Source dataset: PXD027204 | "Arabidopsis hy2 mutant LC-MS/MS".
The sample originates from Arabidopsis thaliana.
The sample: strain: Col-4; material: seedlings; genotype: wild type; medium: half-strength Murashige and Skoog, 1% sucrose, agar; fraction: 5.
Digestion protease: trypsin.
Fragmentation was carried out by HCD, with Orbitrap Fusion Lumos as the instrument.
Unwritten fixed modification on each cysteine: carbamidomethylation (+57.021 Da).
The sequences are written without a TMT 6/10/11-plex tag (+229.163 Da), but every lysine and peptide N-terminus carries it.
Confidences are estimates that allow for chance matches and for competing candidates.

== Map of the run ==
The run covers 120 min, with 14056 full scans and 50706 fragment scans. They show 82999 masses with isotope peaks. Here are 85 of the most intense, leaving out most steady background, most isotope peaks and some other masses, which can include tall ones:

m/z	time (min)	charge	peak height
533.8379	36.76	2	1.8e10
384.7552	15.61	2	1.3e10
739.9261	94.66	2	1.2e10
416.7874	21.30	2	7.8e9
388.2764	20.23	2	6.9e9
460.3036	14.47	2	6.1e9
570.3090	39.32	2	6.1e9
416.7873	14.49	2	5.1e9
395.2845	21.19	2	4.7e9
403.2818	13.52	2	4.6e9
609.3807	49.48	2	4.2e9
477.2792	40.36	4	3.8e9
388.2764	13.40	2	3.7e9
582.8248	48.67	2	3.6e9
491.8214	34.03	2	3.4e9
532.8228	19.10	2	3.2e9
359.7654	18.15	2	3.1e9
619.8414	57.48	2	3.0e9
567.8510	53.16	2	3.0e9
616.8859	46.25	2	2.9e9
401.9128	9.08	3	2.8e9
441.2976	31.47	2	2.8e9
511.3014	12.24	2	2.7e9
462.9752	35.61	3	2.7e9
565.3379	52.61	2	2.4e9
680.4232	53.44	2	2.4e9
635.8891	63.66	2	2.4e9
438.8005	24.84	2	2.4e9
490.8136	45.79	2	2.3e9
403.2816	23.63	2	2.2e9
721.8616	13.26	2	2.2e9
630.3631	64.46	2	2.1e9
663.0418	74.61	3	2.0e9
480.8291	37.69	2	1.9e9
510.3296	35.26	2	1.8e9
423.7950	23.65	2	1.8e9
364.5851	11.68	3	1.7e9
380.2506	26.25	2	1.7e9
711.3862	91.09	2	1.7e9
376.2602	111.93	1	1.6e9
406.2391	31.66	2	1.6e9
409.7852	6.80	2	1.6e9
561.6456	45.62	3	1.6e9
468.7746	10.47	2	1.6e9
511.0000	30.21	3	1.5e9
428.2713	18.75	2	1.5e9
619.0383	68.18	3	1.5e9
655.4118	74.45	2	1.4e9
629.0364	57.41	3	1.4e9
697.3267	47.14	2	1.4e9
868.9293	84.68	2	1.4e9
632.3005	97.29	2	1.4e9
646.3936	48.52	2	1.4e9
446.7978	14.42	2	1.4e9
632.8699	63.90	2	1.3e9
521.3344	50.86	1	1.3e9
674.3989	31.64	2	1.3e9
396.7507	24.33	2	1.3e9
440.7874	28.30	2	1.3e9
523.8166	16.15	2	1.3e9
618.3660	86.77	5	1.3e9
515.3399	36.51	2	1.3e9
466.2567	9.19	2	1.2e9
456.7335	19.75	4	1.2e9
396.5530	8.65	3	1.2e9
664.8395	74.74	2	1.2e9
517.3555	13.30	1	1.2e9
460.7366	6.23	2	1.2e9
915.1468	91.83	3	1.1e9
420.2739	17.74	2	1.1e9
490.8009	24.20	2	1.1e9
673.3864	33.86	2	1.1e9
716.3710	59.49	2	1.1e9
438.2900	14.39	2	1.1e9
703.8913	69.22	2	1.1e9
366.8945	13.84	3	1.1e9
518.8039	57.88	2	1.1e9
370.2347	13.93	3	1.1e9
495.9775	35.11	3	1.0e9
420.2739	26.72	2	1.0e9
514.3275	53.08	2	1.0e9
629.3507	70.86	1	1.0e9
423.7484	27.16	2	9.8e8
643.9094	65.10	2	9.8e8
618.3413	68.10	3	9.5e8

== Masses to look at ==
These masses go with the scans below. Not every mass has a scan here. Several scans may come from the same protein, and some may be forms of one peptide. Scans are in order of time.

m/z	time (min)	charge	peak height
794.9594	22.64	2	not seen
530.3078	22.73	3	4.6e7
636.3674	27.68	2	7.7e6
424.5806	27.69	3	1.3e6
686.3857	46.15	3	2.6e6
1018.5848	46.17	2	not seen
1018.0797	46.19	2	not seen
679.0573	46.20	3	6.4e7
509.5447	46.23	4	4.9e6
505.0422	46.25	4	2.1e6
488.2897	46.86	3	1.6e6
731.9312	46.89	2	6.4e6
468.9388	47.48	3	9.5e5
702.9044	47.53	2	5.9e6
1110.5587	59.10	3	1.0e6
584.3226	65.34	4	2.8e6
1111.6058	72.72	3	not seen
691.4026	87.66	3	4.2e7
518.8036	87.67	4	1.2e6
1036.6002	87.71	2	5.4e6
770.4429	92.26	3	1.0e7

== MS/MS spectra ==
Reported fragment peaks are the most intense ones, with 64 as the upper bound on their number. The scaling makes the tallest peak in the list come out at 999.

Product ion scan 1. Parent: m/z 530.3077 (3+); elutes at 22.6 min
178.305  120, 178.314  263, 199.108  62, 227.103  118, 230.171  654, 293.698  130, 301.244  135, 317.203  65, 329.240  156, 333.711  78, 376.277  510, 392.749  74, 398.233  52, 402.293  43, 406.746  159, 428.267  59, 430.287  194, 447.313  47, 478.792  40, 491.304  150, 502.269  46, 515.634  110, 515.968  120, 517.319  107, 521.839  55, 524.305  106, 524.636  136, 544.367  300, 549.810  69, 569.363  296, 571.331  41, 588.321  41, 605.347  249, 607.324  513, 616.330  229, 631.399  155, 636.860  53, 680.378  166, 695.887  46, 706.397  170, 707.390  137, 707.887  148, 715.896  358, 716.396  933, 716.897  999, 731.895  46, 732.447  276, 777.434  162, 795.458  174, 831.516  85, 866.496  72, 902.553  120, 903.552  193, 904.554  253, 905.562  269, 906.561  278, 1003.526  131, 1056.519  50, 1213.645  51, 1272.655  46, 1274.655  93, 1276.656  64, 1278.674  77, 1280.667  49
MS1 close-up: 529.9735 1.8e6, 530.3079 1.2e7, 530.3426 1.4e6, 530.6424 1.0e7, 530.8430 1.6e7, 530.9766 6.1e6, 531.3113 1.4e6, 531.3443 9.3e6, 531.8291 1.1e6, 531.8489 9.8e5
Interpreted peaks: 376.277 = y1 +K | 491.304 = y2 +D | 605.347 = y3 +N | 706.397 = y4 +T | 777.434 = y5 +A | 1003.526 = y7 +PE | 502.269 = y7 2+ | 636.860 = y9 2+ +IR | 317.203 = b1 +S | 430.287 = b2 +I | 293.698 = b3 2+ +R | 406.746 = b5 2+ +PE | 549.810 = b8 2+ +ATN | 1213.645 = b9 +D | 607.324 = b9 2+ | 588.321 = y3-NH3 | 569.363 = b3-NH3 | 333.711 = b4-NH3 2+ | 795.458 = b5-NH3 | 398.233 = b5-NH3 2+ | 866.496 = b6-NH3 | 402.293 = a2 | 524.305 = parent-H2O 3+ | 524.636 = parent-NH3 3+ | 230.171 = tag ion
Candidate: SIRPEATNDK
How sure: near certain
Source protein: Translocase of chloroplast 159, chloroplastic (TOC159, O81283)

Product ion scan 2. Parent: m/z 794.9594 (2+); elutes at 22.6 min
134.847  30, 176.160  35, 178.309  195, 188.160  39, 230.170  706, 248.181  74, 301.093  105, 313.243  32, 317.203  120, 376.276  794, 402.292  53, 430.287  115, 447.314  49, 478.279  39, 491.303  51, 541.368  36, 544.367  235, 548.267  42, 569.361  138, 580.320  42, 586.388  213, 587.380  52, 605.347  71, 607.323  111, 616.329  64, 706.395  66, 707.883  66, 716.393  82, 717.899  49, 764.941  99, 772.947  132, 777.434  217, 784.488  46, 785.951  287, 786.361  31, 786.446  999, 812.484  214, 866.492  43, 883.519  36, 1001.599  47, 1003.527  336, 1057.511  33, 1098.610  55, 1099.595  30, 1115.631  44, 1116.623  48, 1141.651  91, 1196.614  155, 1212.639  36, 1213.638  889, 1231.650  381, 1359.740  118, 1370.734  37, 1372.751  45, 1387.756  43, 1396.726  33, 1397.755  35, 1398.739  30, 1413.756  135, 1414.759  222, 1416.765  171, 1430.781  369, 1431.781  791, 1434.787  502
Same neutral mass as scan 1, in a different charge state and at about the same time. Recurring here: that scan's b9, b9 2+, y1, y2, y3, y4, y5 and y7.
Interpreted peaks: 376.276 = y1 +K | 491.303 = y2 +D | 605.347 = y3 +N | 706.395 = y4 +T | 777.434 = y5 +A | 1003.527 = y7 +PE | 580.320 = y8 2+ +R | 317.203 = b1 +S | 430.287 = b2 +I | 586.388 = b3 +R | 812.484 = b5 +PE | 883.519 = b6 +A | 1098.610 = b8 +TN | 1213.638 = b9 +D | 607.323 = b9 2+ | 569.361 = b3-NH3 | 866.492 = b6-NH3 | 1196.614 = b9-NH3 | 402.292 = a2 | 784.488 = a5 | 785.951 = parent-H2O 2+ | 786.446 = parent-NH3 2+ | 230.170 = tag ion
Candidate: SIRPEATNDK
How sure: near certain
Source protein: Translocase of chloroplast 159, chloroplastic (TOC159, O81283)

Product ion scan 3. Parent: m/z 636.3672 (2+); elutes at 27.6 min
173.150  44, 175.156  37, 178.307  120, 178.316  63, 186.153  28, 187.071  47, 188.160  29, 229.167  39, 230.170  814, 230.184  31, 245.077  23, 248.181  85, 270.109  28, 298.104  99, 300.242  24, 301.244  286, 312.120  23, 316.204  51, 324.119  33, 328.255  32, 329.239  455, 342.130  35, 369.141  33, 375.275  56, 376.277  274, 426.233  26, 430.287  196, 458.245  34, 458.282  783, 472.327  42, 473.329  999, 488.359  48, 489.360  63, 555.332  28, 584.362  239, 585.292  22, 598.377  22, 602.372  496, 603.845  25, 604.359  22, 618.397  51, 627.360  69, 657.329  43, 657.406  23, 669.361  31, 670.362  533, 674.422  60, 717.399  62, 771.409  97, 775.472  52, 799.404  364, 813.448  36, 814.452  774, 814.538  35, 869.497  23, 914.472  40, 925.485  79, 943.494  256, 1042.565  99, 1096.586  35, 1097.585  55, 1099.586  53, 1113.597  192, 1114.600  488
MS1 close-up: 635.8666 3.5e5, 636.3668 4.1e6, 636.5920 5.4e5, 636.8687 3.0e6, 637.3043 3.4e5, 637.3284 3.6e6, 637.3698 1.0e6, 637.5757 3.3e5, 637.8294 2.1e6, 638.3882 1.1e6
Interpreted peaks: 376.277 = y1 +K | 473.329 = y2 +P | 602.372 = y3 +E | 717.399 = y4 +D | 814.452 = y5 +P | 943.494 = y6 +E | 329.239 = b1 +V | 458.282 = b2 +E | 555.332 = b3 +P | 670.362 = b4 +D | 799.404 = b5 +E | 584.362 = y3-H2O | 925.485 = y6-H2O | 301.244 = a1 | 430.287 = a2 | 771.409 = a5 | 627.360 = parent-H2O 2+ | 245.077 = int(DE) | 324.119 = int(EPD-H2O) | 342.130 = int(EPD) | 230.170 = tag ion
Candidate: VEPDEPK
How sure: near certain
Source protein: Translocase of chloroplast 159, chloroplastic (TOC159, O81283)

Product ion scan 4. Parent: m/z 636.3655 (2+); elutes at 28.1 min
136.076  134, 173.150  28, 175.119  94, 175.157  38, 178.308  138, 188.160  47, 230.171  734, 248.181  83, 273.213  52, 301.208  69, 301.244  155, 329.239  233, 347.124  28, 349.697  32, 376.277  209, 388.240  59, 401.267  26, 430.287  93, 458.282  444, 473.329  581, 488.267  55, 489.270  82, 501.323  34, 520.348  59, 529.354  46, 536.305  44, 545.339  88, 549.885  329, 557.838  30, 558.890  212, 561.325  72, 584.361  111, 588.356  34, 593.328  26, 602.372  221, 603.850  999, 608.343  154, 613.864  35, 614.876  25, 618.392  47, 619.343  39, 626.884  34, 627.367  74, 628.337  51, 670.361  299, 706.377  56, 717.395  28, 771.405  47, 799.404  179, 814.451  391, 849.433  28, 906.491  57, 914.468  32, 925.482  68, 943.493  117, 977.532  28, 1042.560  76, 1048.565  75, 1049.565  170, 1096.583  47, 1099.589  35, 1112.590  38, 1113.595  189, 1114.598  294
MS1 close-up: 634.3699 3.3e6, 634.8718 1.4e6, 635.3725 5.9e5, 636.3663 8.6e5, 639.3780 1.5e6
Same precursor as scan 3. The peaks in common include that scan's b4, b5, y1, y2, y3, y4, y5 and y6.
Interpreted peaks: 376.277 = y1 +K | 473.329 = y2 +P | 602.372 = y3 +E | 717.395 = y4 +D | 814.451 = y5 +P | 943.493 = y6 +E | 329.239 = b1 +V | 458.282 = b2 +E | 670.361 = b4 +PD | 799.404 = b5 +E | 584.361 = y3-H2O | 925.482 = y6-H2O | 301.244 = a1 | 430.287 = a2 | 771.405 = a5 | 627.367 = parent-H2O 2+ | 230.171 = tag ion
Candidate: VEPDEPK
How sure: near certain
Source protein: Translocase of chloroplast 159, chloroplastic (TOC159, O81283)

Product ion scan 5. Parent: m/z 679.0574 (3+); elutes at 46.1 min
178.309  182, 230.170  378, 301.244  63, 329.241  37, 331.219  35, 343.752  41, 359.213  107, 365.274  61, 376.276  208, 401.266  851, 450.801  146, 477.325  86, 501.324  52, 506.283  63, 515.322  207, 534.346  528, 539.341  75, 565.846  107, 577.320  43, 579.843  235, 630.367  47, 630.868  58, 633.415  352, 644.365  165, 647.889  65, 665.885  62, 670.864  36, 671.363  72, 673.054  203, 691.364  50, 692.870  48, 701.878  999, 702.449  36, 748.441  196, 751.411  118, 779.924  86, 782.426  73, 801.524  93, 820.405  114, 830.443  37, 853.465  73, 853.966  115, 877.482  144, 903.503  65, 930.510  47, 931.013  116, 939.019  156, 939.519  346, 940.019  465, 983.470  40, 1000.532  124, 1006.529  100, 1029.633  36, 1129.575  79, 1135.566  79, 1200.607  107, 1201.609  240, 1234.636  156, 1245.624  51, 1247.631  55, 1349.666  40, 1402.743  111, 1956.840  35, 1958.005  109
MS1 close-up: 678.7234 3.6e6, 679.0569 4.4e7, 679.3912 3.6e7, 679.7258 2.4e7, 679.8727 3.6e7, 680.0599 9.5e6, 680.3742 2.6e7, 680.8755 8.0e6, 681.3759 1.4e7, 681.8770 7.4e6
Interpreted peaks: 376.276 = y1 +K | 477.325 = y2 +T | 534.346 = y3 +G | 633.415 = y4 +V | 748.441 = y5 +D | 877.482 = y6 +E | 1006.529 = y7 +E | 1135.566 = y8 +E | 1234.636 = y9 +V | 1349.666 = y10 +D | 853.966 = y11 2+ +K | 329.241 = b1 +V | 343.752 = b2 2+ +K | 801.524 = b3 +D | 401.266 = b3 2+ | 450.801 = b4 2+ +V | 1029.633 = b5 +E | 515.322 = b5 2+ | 579.843 = b6 2+ +E | 644.365 = b7 2+ +E | 1402.743 = b8 +D | 701.878 = b8 2+ | 751.411 = b9 2+ +V | 779.924 = b10 2+ +G | 830.443 = b11 2+ +T | 692.870 = b8-H2O 2+ | 301.244 = a1 | 673.054 = parent-H2O 3+ | 230.170 = tag ion
Candidate: VKDVEEEDVGTK
How sure: near certain
Source protein: Translocase of chloroplast 159, chloroplastic (TOC159, O81283)

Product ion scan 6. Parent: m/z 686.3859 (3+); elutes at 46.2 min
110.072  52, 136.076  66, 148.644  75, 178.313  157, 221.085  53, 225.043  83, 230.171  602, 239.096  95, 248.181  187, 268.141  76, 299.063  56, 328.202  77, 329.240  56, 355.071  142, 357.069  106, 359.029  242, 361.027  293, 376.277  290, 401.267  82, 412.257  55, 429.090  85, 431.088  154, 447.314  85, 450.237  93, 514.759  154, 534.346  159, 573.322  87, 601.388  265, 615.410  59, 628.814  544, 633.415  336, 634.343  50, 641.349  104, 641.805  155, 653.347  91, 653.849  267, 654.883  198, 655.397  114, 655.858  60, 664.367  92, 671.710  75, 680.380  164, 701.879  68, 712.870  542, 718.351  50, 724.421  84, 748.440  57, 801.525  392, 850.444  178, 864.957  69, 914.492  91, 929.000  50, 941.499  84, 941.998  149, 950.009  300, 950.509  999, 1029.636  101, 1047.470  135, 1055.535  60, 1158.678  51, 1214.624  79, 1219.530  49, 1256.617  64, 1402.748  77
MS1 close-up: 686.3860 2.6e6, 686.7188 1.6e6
Interpreted peaks: -
Candidate: not identified

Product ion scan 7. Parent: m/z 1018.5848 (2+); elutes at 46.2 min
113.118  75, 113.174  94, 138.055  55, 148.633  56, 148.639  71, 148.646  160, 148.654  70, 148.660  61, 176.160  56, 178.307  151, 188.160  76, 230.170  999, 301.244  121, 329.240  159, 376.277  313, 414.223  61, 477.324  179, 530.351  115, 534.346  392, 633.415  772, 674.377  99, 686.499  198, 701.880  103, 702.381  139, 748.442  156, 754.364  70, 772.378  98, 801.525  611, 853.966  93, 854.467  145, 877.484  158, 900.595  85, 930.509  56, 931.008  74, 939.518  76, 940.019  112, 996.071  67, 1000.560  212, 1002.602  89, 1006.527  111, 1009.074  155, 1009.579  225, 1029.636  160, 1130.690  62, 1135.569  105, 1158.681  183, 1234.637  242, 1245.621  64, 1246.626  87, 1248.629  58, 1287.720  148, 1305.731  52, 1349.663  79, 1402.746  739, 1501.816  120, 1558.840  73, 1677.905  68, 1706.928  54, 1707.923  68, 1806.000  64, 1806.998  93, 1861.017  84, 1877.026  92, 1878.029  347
Interpreted peaks: 376.277 = y1 +K | 477.324 = y2 +T | 534.346 = y3 +G | 633.415 = y4 +V | 748.442 = y5 +D | 877.484 = y6 +E | 1006.527 = y7 +E | 1135.569 = y8 +E | 1234.637 = y9 +V | 1349.663 = y10 +D | 1706.928 = y11 +K | 853.966 = y11 2+ | 329.240 = b1 +V | 686.499 = b2 +K | 801.525 = b3 +D | 900.595 = b4 +V | 1029.636 = b5 +E | 1158.681 = b6 +E | 1287.720 = b7 +E | 1402.746 = b8 +D | 701.880 = b8 2+ | 1501.816 = b9 +V | 1558.840 = b10 +G | 301.244 = a1 | 1130.690 = a6 | 1009.074 = parent-H2O 2+ | 230.170 = tag ion | 702.381 = b8 2+ isotope | 854.467 = y11 2+ isotope | 1009.579 = parent-H2O 2+ isotope | 1707.923 = y11 isotope
Candidate: VKDVEEEDVGTK as its M+1 isotope
How sure: near certain
Source protein: Translocase of chloroplast 159, chloroplastic (TOC159, O81283)

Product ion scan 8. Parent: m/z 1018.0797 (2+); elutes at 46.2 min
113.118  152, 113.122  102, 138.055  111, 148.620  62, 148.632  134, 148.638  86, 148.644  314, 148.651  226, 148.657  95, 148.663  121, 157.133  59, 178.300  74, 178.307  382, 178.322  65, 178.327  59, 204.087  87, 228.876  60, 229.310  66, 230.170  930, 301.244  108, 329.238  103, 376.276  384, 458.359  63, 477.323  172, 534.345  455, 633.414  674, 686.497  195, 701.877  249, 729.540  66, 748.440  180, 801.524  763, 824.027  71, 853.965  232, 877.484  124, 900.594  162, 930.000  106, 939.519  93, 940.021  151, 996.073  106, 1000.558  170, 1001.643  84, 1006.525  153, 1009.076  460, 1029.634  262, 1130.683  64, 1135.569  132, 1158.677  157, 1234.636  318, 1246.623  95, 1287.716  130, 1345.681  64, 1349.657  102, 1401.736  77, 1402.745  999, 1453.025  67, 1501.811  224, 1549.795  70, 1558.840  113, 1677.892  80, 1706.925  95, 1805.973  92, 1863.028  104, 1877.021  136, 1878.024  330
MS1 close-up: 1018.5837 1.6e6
The same neutral mass as scan 5, at another charge and at about the same time. Recurring here: that scan's y4, y5, y6, y7, y8, y9, y10 and y11 2+.
Interpreted peaks: 376.276 = y1 +K | 477.323 = y2 +T | 534.345 = y3 +G | 633.414 = y4 +V | 748.440 = y5 +D | 877.484 = y6 +E | 1006.525 = y7 +E | 1135.569 = y8 +E | 1234.636 = y9 +V | 1349.657 = y10 +D | 1706.925 = y11 +K | 853.965 = y11 2+ | 329.238 = b1 +V | 686.497 = b2 +K | 801.524 = b3 +D | 900.594 = b4 +V | 1029.634 = b5 +E | 1158.677 = b6 +E | 1287.716 = b7 +E | 1402.745 = b8 +D | 701.877 = b8 2+ | 1501.811 = b9 +V | 1558.840 = b10 +G | 301.244 = a1 | 1001.643 = a5 | 1130.683 = a6 | 1009.076 = parent-H2O 2+ | 230.170 = tag ion
Candidate: VKDVEEEDVGTK
How sure: near certain
Source protein: Translocase of chloroplast 159, chloroplastic (TOC159, O81283)

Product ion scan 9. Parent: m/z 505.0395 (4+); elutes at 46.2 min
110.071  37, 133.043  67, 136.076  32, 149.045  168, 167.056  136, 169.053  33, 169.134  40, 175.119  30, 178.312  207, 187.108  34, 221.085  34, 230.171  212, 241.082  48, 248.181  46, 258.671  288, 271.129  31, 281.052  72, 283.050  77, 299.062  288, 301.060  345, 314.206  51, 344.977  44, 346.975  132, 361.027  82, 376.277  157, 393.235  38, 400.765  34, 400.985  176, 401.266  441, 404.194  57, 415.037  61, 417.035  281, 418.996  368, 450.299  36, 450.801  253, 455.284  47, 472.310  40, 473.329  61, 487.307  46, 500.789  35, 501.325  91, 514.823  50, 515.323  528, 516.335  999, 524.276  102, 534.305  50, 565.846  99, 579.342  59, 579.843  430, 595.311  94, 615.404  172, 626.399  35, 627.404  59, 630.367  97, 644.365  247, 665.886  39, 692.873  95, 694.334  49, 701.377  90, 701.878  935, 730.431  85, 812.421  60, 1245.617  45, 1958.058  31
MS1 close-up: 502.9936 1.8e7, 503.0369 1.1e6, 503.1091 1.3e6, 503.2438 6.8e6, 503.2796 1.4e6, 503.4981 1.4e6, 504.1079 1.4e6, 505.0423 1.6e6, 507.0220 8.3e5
Compared with scan 8, this peptide measures about 18.02 Da lighter. Shared peaks include scan 8's b8 2+ and y1. Shifted by that mass: scan 8's y3 to 516.335, y4 to 615.404, y5 to 730.431.
Interpreted peaks: 376.277 = y1 +K | 516.335 = y3 +GT(-h2o) | 258.671 = y3 2+ | 615.404 = y4 +V | 730.431 = y5 +D | 401.266 = b3 2+ +VKD | 450.801 = b4 2+ +V | 515.323 = b5 2+ +E | 579.843 = b6 2+ +E | 644.365 = b7 2+ +E | 701.878 = b8 2+ +D | 692.873 = b8-H2O 2+ | 500.789 = parent-NH3 4+ | 230.171 = tag ion
Candidate: VKDVEEEDVGT(-h2o)K
How sure: very likely
Source protein: Translocase of chloroplast 159, chloroplastic (TOC159, O81283)

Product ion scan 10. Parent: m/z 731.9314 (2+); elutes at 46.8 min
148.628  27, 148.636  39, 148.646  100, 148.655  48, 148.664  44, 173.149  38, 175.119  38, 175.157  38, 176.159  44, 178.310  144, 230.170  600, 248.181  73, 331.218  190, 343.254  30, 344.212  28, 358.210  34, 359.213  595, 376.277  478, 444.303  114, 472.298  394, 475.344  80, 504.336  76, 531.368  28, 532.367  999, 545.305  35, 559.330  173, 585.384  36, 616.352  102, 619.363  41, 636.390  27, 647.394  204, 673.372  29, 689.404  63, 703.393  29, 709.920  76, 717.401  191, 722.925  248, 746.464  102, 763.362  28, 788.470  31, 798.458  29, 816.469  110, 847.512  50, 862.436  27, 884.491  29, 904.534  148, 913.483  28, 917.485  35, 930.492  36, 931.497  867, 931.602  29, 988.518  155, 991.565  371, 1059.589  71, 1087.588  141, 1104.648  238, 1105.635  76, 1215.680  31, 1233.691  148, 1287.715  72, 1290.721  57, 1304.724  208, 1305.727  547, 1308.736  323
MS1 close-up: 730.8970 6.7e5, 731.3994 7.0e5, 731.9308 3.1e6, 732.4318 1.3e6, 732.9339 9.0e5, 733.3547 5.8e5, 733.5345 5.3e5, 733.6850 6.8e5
Interpreted peaks: 376.277 = y1 +K | 475.344 = y2 +V | 532.367 = y3 +G | 647.394 = y4 +N(deam) | 746.464 = y5 +V | 847.512 = y6 +T | 904.534 = y7 +G | 991.565 = y8 +S | 1104.648 = y9 +I | 359.213 = b1 +E | 472.298 = b2 +I | 559.330 = b3 +S | 616.352 = b4 +G | 717.401 = b5 +T | 816.469 = b6 +V | 931.497 = b7 +N(deam) | 988.518 = b8 +G | 1087.588 = b9 +V | 798.458 = b6-H2O | 913.483 = b7-H2O | 331.218 = a1 | 444.303 = a2 | 689.404 = a5 | 788.470 = a6 | 1059.589 = a9 | 722.925 = parent-H2O 2+ | 230.170 = tag ion
Candidate: EISGTVN(deam)GVK
How sure: near certain
Source protein: Translocase of chloroplast 159, chloroplastic (TOC159, O81283)

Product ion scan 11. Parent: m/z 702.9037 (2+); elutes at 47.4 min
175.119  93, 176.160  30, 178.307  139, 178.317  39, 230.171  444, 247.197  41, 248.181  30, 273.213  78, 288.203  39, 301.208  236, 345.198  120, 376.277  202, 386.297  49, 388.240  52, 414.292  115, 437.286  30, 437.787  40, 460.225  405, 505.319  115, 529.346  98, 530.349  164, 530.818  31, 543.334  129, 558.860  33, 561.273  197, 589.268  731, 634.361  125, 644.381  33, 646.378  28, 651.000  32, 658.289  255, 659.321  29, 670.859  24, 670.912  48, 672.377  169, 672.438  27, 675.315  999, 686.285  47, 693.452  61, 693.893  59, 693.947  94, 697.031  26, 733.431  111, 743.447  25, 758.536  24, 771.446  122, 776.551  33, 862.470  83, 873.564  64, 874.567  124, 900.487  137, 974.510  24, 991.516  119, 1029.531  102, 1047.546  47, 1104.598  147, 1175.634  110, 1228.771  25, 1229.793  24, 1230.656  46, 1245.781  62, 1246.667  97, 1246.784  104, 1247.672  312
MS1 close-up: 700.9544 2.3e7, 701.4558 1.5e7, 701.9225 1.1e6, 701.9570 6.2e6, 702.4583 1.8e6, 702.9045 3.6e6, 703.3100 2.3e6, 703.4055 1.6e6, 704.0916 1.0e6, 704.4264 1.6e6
Interpreted peaks: 376.277 = y1 +K | 505.319 = y2 +E | 634.361 = y3 +E | 733.431 = y4 +V | 862.470 = y5 +E | 991.516 = y6 +E | 1104.598 = y7 +I | 301.208 = b1 +A | 414.292 = b2 +I | 543.334 = b3 +E | 672.377 = b4 +E | 771.446 = b5 +V | 900.487 = b6 +E | 1029.531 = b7 +E | 273.213 = a1 | 386.297 = a2 | 644.381 = a4 | 743.447 = a5 | 693.893 = parent-H2O 2+ | 230.171 = tag ion
Candidate: AIEEVEEK
How sure: near certain
Source protein: Translocase of chloroplast 159, chloroplastic (TOC159, O81283)

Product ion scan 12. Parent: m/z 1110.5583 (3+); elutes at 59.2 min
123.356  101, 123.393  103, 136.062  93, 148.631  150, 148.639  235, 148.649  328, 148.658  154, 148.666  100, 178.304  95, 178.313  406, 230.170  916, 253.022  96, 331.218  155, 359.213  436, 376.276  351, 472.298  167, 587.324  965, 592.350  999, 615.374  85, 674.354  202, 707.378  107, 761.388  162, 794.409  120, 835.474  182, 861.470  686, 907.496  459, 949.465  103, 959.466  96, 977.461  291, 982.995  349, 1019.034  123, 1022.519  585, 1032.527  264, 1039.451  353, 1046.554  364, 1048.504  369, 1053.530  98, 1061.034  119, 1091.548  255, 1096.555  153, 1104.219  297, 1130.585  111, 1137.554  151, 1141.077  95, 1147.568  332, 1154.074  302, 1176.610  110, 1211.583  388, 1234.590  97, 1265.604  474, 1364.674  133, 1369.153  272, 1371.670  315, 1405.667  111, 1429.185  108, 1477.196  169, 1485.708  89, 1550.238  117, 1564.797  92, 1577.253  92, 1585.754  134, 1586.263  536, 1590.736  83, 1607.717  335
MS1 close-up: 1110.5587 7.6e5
Interpreted peaks: 376.276 = y1 +K | 592.350 = y3 +SE | 707.378 = y4 +D | 794.409 = y5 +S | 907.496 = y6 +L | 1022.519 = y7 +D | 1137.554 = y8 +D | 1265.604 = y10 +GA | 1364.674 = y11 +V | 861.470 = y12 2+ +K | 1091.548 = y17 2+ | 1141.077 = y18 2+ +V | 1176.610 = y19 2+ +A | 1371.670 = y23 2+ | 1429.185 = y24 2+ +D | 1485.708 = y25 2+ +L | 359.213 = b1 +E | 472.298 = b2 +L | 587.324 = b3 +D | 674.354 = b4 +S | 761.388 = b5 +S | 977.461 = b7 +SE | 1048.504 = b8 +A | 1147.568 = b9 +V | 1234.590 = b10 +S | 1405.667 = b12 +GN | 1607.717 = b14 +SD | 982.995 = b15 2+ +K | 1032.527 = b16 2+ +V | 1061.034 = b17 2+ +G | 1096.555 = b18 2+ +A | 1154.074 = b19 2+ +D | 1211.583 = b20 2+ +D | 1369.153 = b23 2+ +LSD | 1477.196 = b25 2+ +SE | 331.218 = a1 | 949.465 = a7 | 1104.219 = parent-H2O 3+ | 230.170 = tag ion
Candidate: ELDSSSEAVSGNSDKVGADDLSDSEK as its M+1 isotope
How sure: near certain
Source protein: Translocase of chloroplast 159, chloroplastic (TOC159, O81283)

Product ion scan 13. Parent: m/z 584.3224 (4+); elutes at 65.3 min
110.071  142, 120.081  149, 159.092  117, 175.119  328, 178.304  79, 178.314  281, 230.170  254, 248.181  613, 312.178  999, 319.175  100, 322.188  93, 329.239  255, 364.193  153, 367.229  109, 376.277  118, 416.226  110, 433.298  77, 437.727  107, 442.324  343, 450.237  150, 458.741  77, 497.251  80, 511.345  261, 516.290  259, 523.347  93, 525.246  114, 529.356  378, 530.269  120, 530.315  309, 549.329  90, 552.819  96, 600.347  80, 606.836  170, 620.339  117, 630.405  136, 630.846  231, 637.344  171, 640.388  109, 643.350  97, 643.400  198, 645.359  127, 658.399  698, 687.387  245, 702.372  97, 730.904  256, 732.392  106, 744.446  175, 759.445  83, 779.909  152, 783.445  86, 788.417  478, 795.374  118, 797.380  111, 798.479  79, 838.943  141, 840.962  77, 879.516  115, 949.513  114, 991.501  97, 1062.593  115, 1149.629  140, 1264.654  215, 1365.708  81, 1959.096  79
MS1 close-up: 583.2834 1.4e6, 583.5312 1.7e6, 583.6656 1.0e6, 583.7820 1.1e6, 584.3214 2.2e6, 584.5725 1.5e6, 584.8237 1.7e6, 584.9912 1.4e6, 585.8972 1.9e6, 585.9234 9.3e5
Interpreted peaks: 175.119 = y1 +R | 312.178 = y2 +H | 637.344 = y5 +PLD | 319.175 = y5 2+ | 991.501 = y8 +PQE | 630.846 = y10 2+ +LR | 687.387 = y11 2+ +L | 730.904 = y12 2+ +S | 788.417 = y13 2+ +N(deam) | 838.943 = y14 2+ +T | 329.239 = b1 +V | 442.324 = b2 +L | 529.356 = b3 +S | 658.399 = b4 +E | 759.445 = b5 +T | 779.909 = y13-NH3 2+ | 511.345 = b3-H2O | 640.388 = b4-H2O | 840.962 = b13-NH3 2+ | 630.405 = a4 | 110.071 = imm(H) | 230.170 = tag ion
Candidate: VLSETN(deam)SLLRPQEPLDHR
How sure: near certain
Source protein: Translocase of chloroplast 159, chloroplastic (TOC159, O81283)

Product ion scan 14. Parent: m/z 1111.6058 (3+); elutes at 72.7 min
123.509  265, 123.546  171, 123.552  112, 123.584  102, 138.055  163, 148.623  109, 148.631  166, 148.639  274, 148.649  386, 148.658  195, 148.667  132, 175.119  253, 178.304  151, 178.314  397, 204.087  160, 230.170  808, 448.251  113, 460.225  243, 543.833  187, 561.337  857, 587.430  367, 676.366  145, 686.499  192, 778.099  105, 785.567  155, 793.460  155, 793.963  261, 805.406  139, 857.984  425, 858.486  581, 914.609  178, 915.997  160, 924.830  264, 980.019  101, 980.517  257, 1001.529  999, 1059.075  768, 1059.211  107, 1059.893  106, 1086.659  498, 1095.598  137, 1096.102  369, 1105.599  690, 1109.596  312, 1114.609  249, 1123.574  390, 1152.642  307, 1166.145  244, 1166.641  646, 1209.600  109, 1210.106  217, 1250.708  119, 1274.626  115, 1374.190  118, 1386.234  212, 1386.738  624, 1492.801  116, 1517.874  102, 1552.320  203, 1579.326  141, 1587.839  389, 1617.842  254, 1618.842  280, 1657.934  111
Interpreted peaks: 175.119 = y1 +R | 448.251 = y4 +VSS | 561.337 = y5 +I | 676.366 = y6 +D | 805.406 = y7 +E | 1001.529 = y9 +PV | 1114.609 = y10 +L | 793.460 = y12 2+ +NK | 857.984 = y13 2+ +E | 980.019 = y15 2+ +ED | 1123.574 = y18 2+ +SAE | 1209.600 = y20 2+ +GD | 587.430 = b1 +K | 686.499 = b2 +V | 785.567 = b3 +V | 914.609 = b4 +E | 1086.659 = b6 +GD | 543.833 = b6 2+ | 1617.842 = b11 | 1109.596 = b14 2+ +ENK | 1166.145 = b15 2+ +L | 1386.234 = b19 2+ | 1105.599 = parent-NH3 3+ | 230.170 = tag ion | 793.963 = y12 2+ isotope | 858.486 = y13 2+ isotope | 980.517 = y15 2+ isotope | 1166.641 = b15 2+ isotope | 1210.106 = y20 2+ isotope | 1386.738 = b19 2+ isotope | 1618.842 = b11 isotope
Candidate: KVVEGDSAEEDENKLPVEDIVSSR as its M+1 isotope
How sure: near certain
Source protein: Translocase of chloroplast 159, chloroplastic (TOC159, O81283)

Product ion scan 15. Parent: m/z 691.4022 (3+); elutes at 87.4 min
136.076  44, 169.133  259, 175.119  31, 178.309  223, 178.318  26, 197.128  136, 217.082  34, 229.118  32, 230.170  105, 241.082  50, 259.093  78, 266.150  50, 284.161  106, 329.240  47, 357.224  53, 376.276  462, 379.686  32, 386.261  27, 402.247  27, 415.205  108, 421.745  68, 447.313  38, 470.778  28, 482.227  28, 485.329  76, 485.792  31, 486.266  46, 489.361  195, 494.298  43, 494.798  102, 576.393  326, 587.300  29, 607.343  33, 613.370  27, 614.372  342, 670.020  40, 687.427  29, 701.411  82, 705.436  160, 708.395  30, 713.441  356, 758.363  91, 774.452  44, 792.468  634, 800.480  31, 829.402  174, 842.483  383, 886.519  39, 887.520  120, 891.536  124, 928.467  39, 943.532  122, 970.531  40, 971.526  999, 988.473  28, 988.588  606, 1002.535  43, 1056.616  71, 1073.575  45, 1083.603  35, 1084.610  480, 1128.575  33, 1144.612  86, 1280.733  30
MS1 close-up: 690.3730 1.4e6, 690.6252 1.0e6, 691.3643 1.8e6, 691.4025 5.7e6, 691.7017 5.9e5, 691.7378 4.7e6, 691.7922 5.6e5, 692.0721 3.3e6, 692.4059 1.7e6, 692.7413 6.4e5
Interpreted peaks: 376.276 = y1 +K | 489.361 = y2 +L | 576.393 = y3 +S | 705.436 = y4 +E | 792.468 = y5 +S | 891.536 = y6 +V | 988.588 = y7 +P | 494.798 = y7 2+ | 329.240 = b1 +V | 386.261 = b2 +G | 485.329 = b3 +V | 614.372 = b4 +E | 713.441 = b5 +V | 842.483 = b6 +E | 971.526 = b7 +E | 1084.610 = b8 +L | 1280.733 = b10 +PV | 687.427 = y4-H2O | 774.452 = y5-H2O | 485.792 = y7-H2O 2+ | 607.343 = y9-NH3 2+ | 943.532 = a7 | 1056.616 = a8 | 169.133 = int(PV-CO) | 197.128 = int(PV) | 217.082 = int(SE) | 229.118 = int(VE) | 241.082 = int(EE-H2O) | 259.093 = int(EE) | 266.150 = int(PVS-H2O) | 284.161 = int(PVS) | 230.170 = tag ion
Candidate: VGVEVEELPVSESLK
How sure: near certain
Source protein: Translocase of chloroplast 159, chloroplastic (TOC159, O81283)
Probably co-isolated: NQDGNAVAADSVWLLNR (3+), giving 175.119 = y1 | 402.247 = y3 | 587.300 = b3 | 701.411 = y5 | 758.363 = b5 | 800.480 = y6 | 829.402 = b6 | 928.467 = b7 | 1002.535 = y8 | 1073.575 = y9 | 1144.612 = y10

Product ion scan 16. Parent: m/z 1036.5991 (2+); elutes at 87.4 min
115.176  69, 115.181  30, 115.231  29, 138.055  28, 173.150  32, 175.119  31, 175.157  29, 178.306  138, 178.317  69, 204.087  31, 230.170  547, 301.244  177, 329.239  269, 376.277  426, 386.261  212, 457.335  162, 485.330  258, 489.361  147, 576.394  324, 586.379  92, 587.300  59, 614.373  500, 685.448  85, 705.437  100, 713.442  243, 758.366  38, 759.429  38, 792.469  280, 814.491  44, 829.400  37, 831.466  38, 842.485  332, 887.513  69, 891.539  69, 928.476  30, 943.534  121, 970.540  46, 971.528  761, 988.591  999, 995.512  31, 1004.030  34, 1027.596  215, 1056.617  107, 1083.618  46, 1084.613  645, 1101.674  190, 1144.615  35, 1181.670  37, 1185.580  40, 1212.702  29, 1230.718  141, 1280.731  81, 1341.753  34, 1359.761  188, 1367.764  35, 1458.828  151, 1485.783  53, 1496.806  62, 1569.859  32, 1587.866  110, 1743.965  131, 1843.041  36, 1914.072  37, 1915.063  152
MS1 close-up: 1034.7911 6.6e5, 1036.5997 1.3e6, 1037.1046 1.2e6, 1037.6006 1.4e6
The same neutral mass as scan 15, in a different charge state and at about the same time. Shared peaks include scan 15's b10, y1, y2, y3, y4, y5, y6 and y7.
Interpreted peaks: 376.277 = y1 +K | 489.361 = y2 +L | 576.394 = y3 +S | 705.437 = y4 +E | 792.469 = y5 +S | 891.539 = y6 +V | 988.591 = y7 +P | 1101.674 = y8 +L | 1230.718 = y9 +E | 1359.761 = y10 +E | 1458.828 = y11 +V | 1587.866 = y12 +E | 1743.965 = y14 +GV | 329.239 = b1 +V | 386.261 = b2 +G | 485.330 = b3 +V | 614.373 = b4 +E | 713.442 = b5 +V | 842.485 = b6 +E | 971.528 = b7 +E | 1084.613 = b8 +L | 1181.670 = b9 +P | 1280.731 = b10 +V | 1367.764 = b11 +S | 1496.806 = b12 +E | 1212.702 = y9-H2O | 1341.753 = y10-H2O | 1569.859 = y12-H2O | 301.244 = a1 | 457.335 = a3 | 586.379 = a4 | 685.448 = a5 | 814.491 = a6 | 943.534 = a7 | 1056.617 = a8 | 1027.596 = parent-H2O 2+ | 230.170 = tag ion
Candidate: VGVEVEELPVSESLK
How sure: near certain
Source protein: Translocase of chloroplast 159, chloroplastic (TOC159, O81283)
Probably co-isolated: NQDGNAVAADSVWLLNR (2+), giving 175.119 = y1 | 587.300 = b3 | 758.366 = b5 | 829.400 = b6 | 887.513 = y7 | 928.476 = b7 | 1144.615 = y10 | 1185.580 = b10 | 1485.783 = y14

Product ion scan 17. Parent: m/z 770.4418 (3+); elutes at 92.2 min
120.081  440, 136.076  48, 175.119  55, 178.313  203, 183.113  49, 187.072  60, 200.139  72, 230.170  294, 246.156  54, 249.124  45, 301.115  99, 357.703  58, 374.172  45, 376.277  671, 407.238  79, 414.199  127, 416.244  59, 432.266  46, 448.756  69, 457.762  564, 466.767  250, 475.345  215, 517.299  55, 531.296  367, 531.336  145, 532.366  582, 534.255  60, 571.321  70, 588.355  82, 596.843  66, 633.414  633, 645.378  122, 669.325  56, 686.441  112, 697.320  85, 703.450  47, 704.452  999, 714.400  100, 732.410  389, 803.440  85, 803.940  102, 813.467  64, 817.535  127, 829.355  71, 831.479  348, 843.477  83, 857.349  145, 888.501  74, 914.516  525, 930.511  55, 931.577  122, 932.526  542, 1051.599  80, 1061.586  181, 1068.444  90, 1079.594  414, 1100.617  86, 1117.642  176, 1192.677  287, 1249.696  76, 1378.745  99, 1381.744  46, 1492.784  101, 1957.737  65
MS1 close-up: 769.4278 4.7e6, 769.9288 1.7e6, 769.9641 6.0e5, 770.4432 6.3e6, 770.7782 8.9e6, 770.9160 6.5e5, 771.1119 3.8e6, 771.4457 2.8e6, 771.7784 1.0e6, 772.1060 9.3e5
Interpreted peaks: 376.277 = y1 +K | 475.345 = y2 +V | 532.366 = y3 +G | 633.414 = y4 +T | 704.452 = y5 +A | 817.535 = y6 +I | 931.577 = y7 +N | 1117.642 = y9 +GE | 432.266 = b2 +TT | 531.336 = b3 +V | 588.355 = b4 +G | 645.378 = b5 +G | 732.410 = b6 +S | 831.479 = b7 +V | 932.526 = b8 +T | 1079.594 = b9 +F | 1192.677 = b10 +L | 1249.696 = b11 +G | 1378.745 = b12 +E | 1492.784 = b13 +N | 686.441 = y5-H2O | 1100.617 = y9-NH3 | 714.400 = b6-H2O | 813.467 = b7-H2O | 914.516 = b8-H2O | 1061.586 = b9-H2O | 1051.599 = a9 | 187.072 = int(GE) | 249.124 = int(TF) | 301.115 = int(GEN) | 414.199 = int(LGEN) | 120.081 = imm(F) | 230.170 = tag ion
Candidate: TTVGGSVTFLGENIATGVK
How sure: near certain
Source protein: Translocase of chloroplast 159, chloroplastic (TOC159, O81283)

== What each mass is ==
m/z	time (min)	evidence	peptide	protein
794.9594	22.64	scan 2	SIRPEATNDK	TOC159
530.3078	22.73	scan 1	SIRPEATNDK	TOC159
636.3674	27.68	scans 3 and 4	VEPDEPK	TOC159
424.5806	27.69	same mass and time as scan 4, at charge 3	VEPDEPK	TOC159
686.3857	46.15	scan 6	unlabelled	-
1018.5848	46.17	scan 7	VKDVEEEDVGTK as its M+1 isotope	TOC159
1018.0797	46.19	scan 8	VKDVEEEDVGTK	TOC159
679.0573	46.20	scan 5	VKDVEEEDVGTK	TOC159
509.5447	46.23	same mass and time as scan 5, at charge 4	VKDVEEEDVGTK	TOC159
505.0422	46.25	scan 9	VKDVEEEDVGT(-h2o)K	TOC159
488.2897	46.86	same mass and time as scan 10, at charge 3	EISGTVN(deam)GVK	TOC159
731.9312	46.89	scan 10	EISGTVN(deam)GVK	TOC159
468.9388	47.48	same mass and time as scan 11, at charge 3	AIEEVEEK	TOC159
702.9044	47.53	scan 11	AIEEVEEK	TOC159
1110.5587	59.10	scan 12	ELDSSSEAVSGNSDKVGADDLSDSEK as its M+1 isotope	TOC159
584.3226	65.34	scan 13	VLSETN(deam)SLLRPQEPLDHR	TOC159
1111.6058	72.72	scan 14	KVVEGDSAEEDENKLPVEDIVSSR as its M+1 isotope	TOC159
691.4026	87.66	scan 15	VGVEVEELPVSESLK	TOC159
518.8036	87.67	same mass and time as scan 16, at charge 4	VGVEVEELPVSESLK	TOC159
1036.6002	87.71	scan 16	VGVEVEELPVSESLK	TOC159
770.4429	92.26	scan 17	TTVGGSVTFLGENIATGVK	TOC159

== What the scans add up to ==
- Scans 1, 2, 3, 4, 5, 7, 8, 9, 10, 11, 12, 13, 14, 15, 16 and 17: 10 peptides of Translocase of chloroplast 159, chloroplastic (TOC159, O81283). These scans cover residues 50-75, 180-191, 291-298, 540-561, 583-606, 895-904, 1069-1086, 1352-1370 and 1490-1499 of its 1503 residues.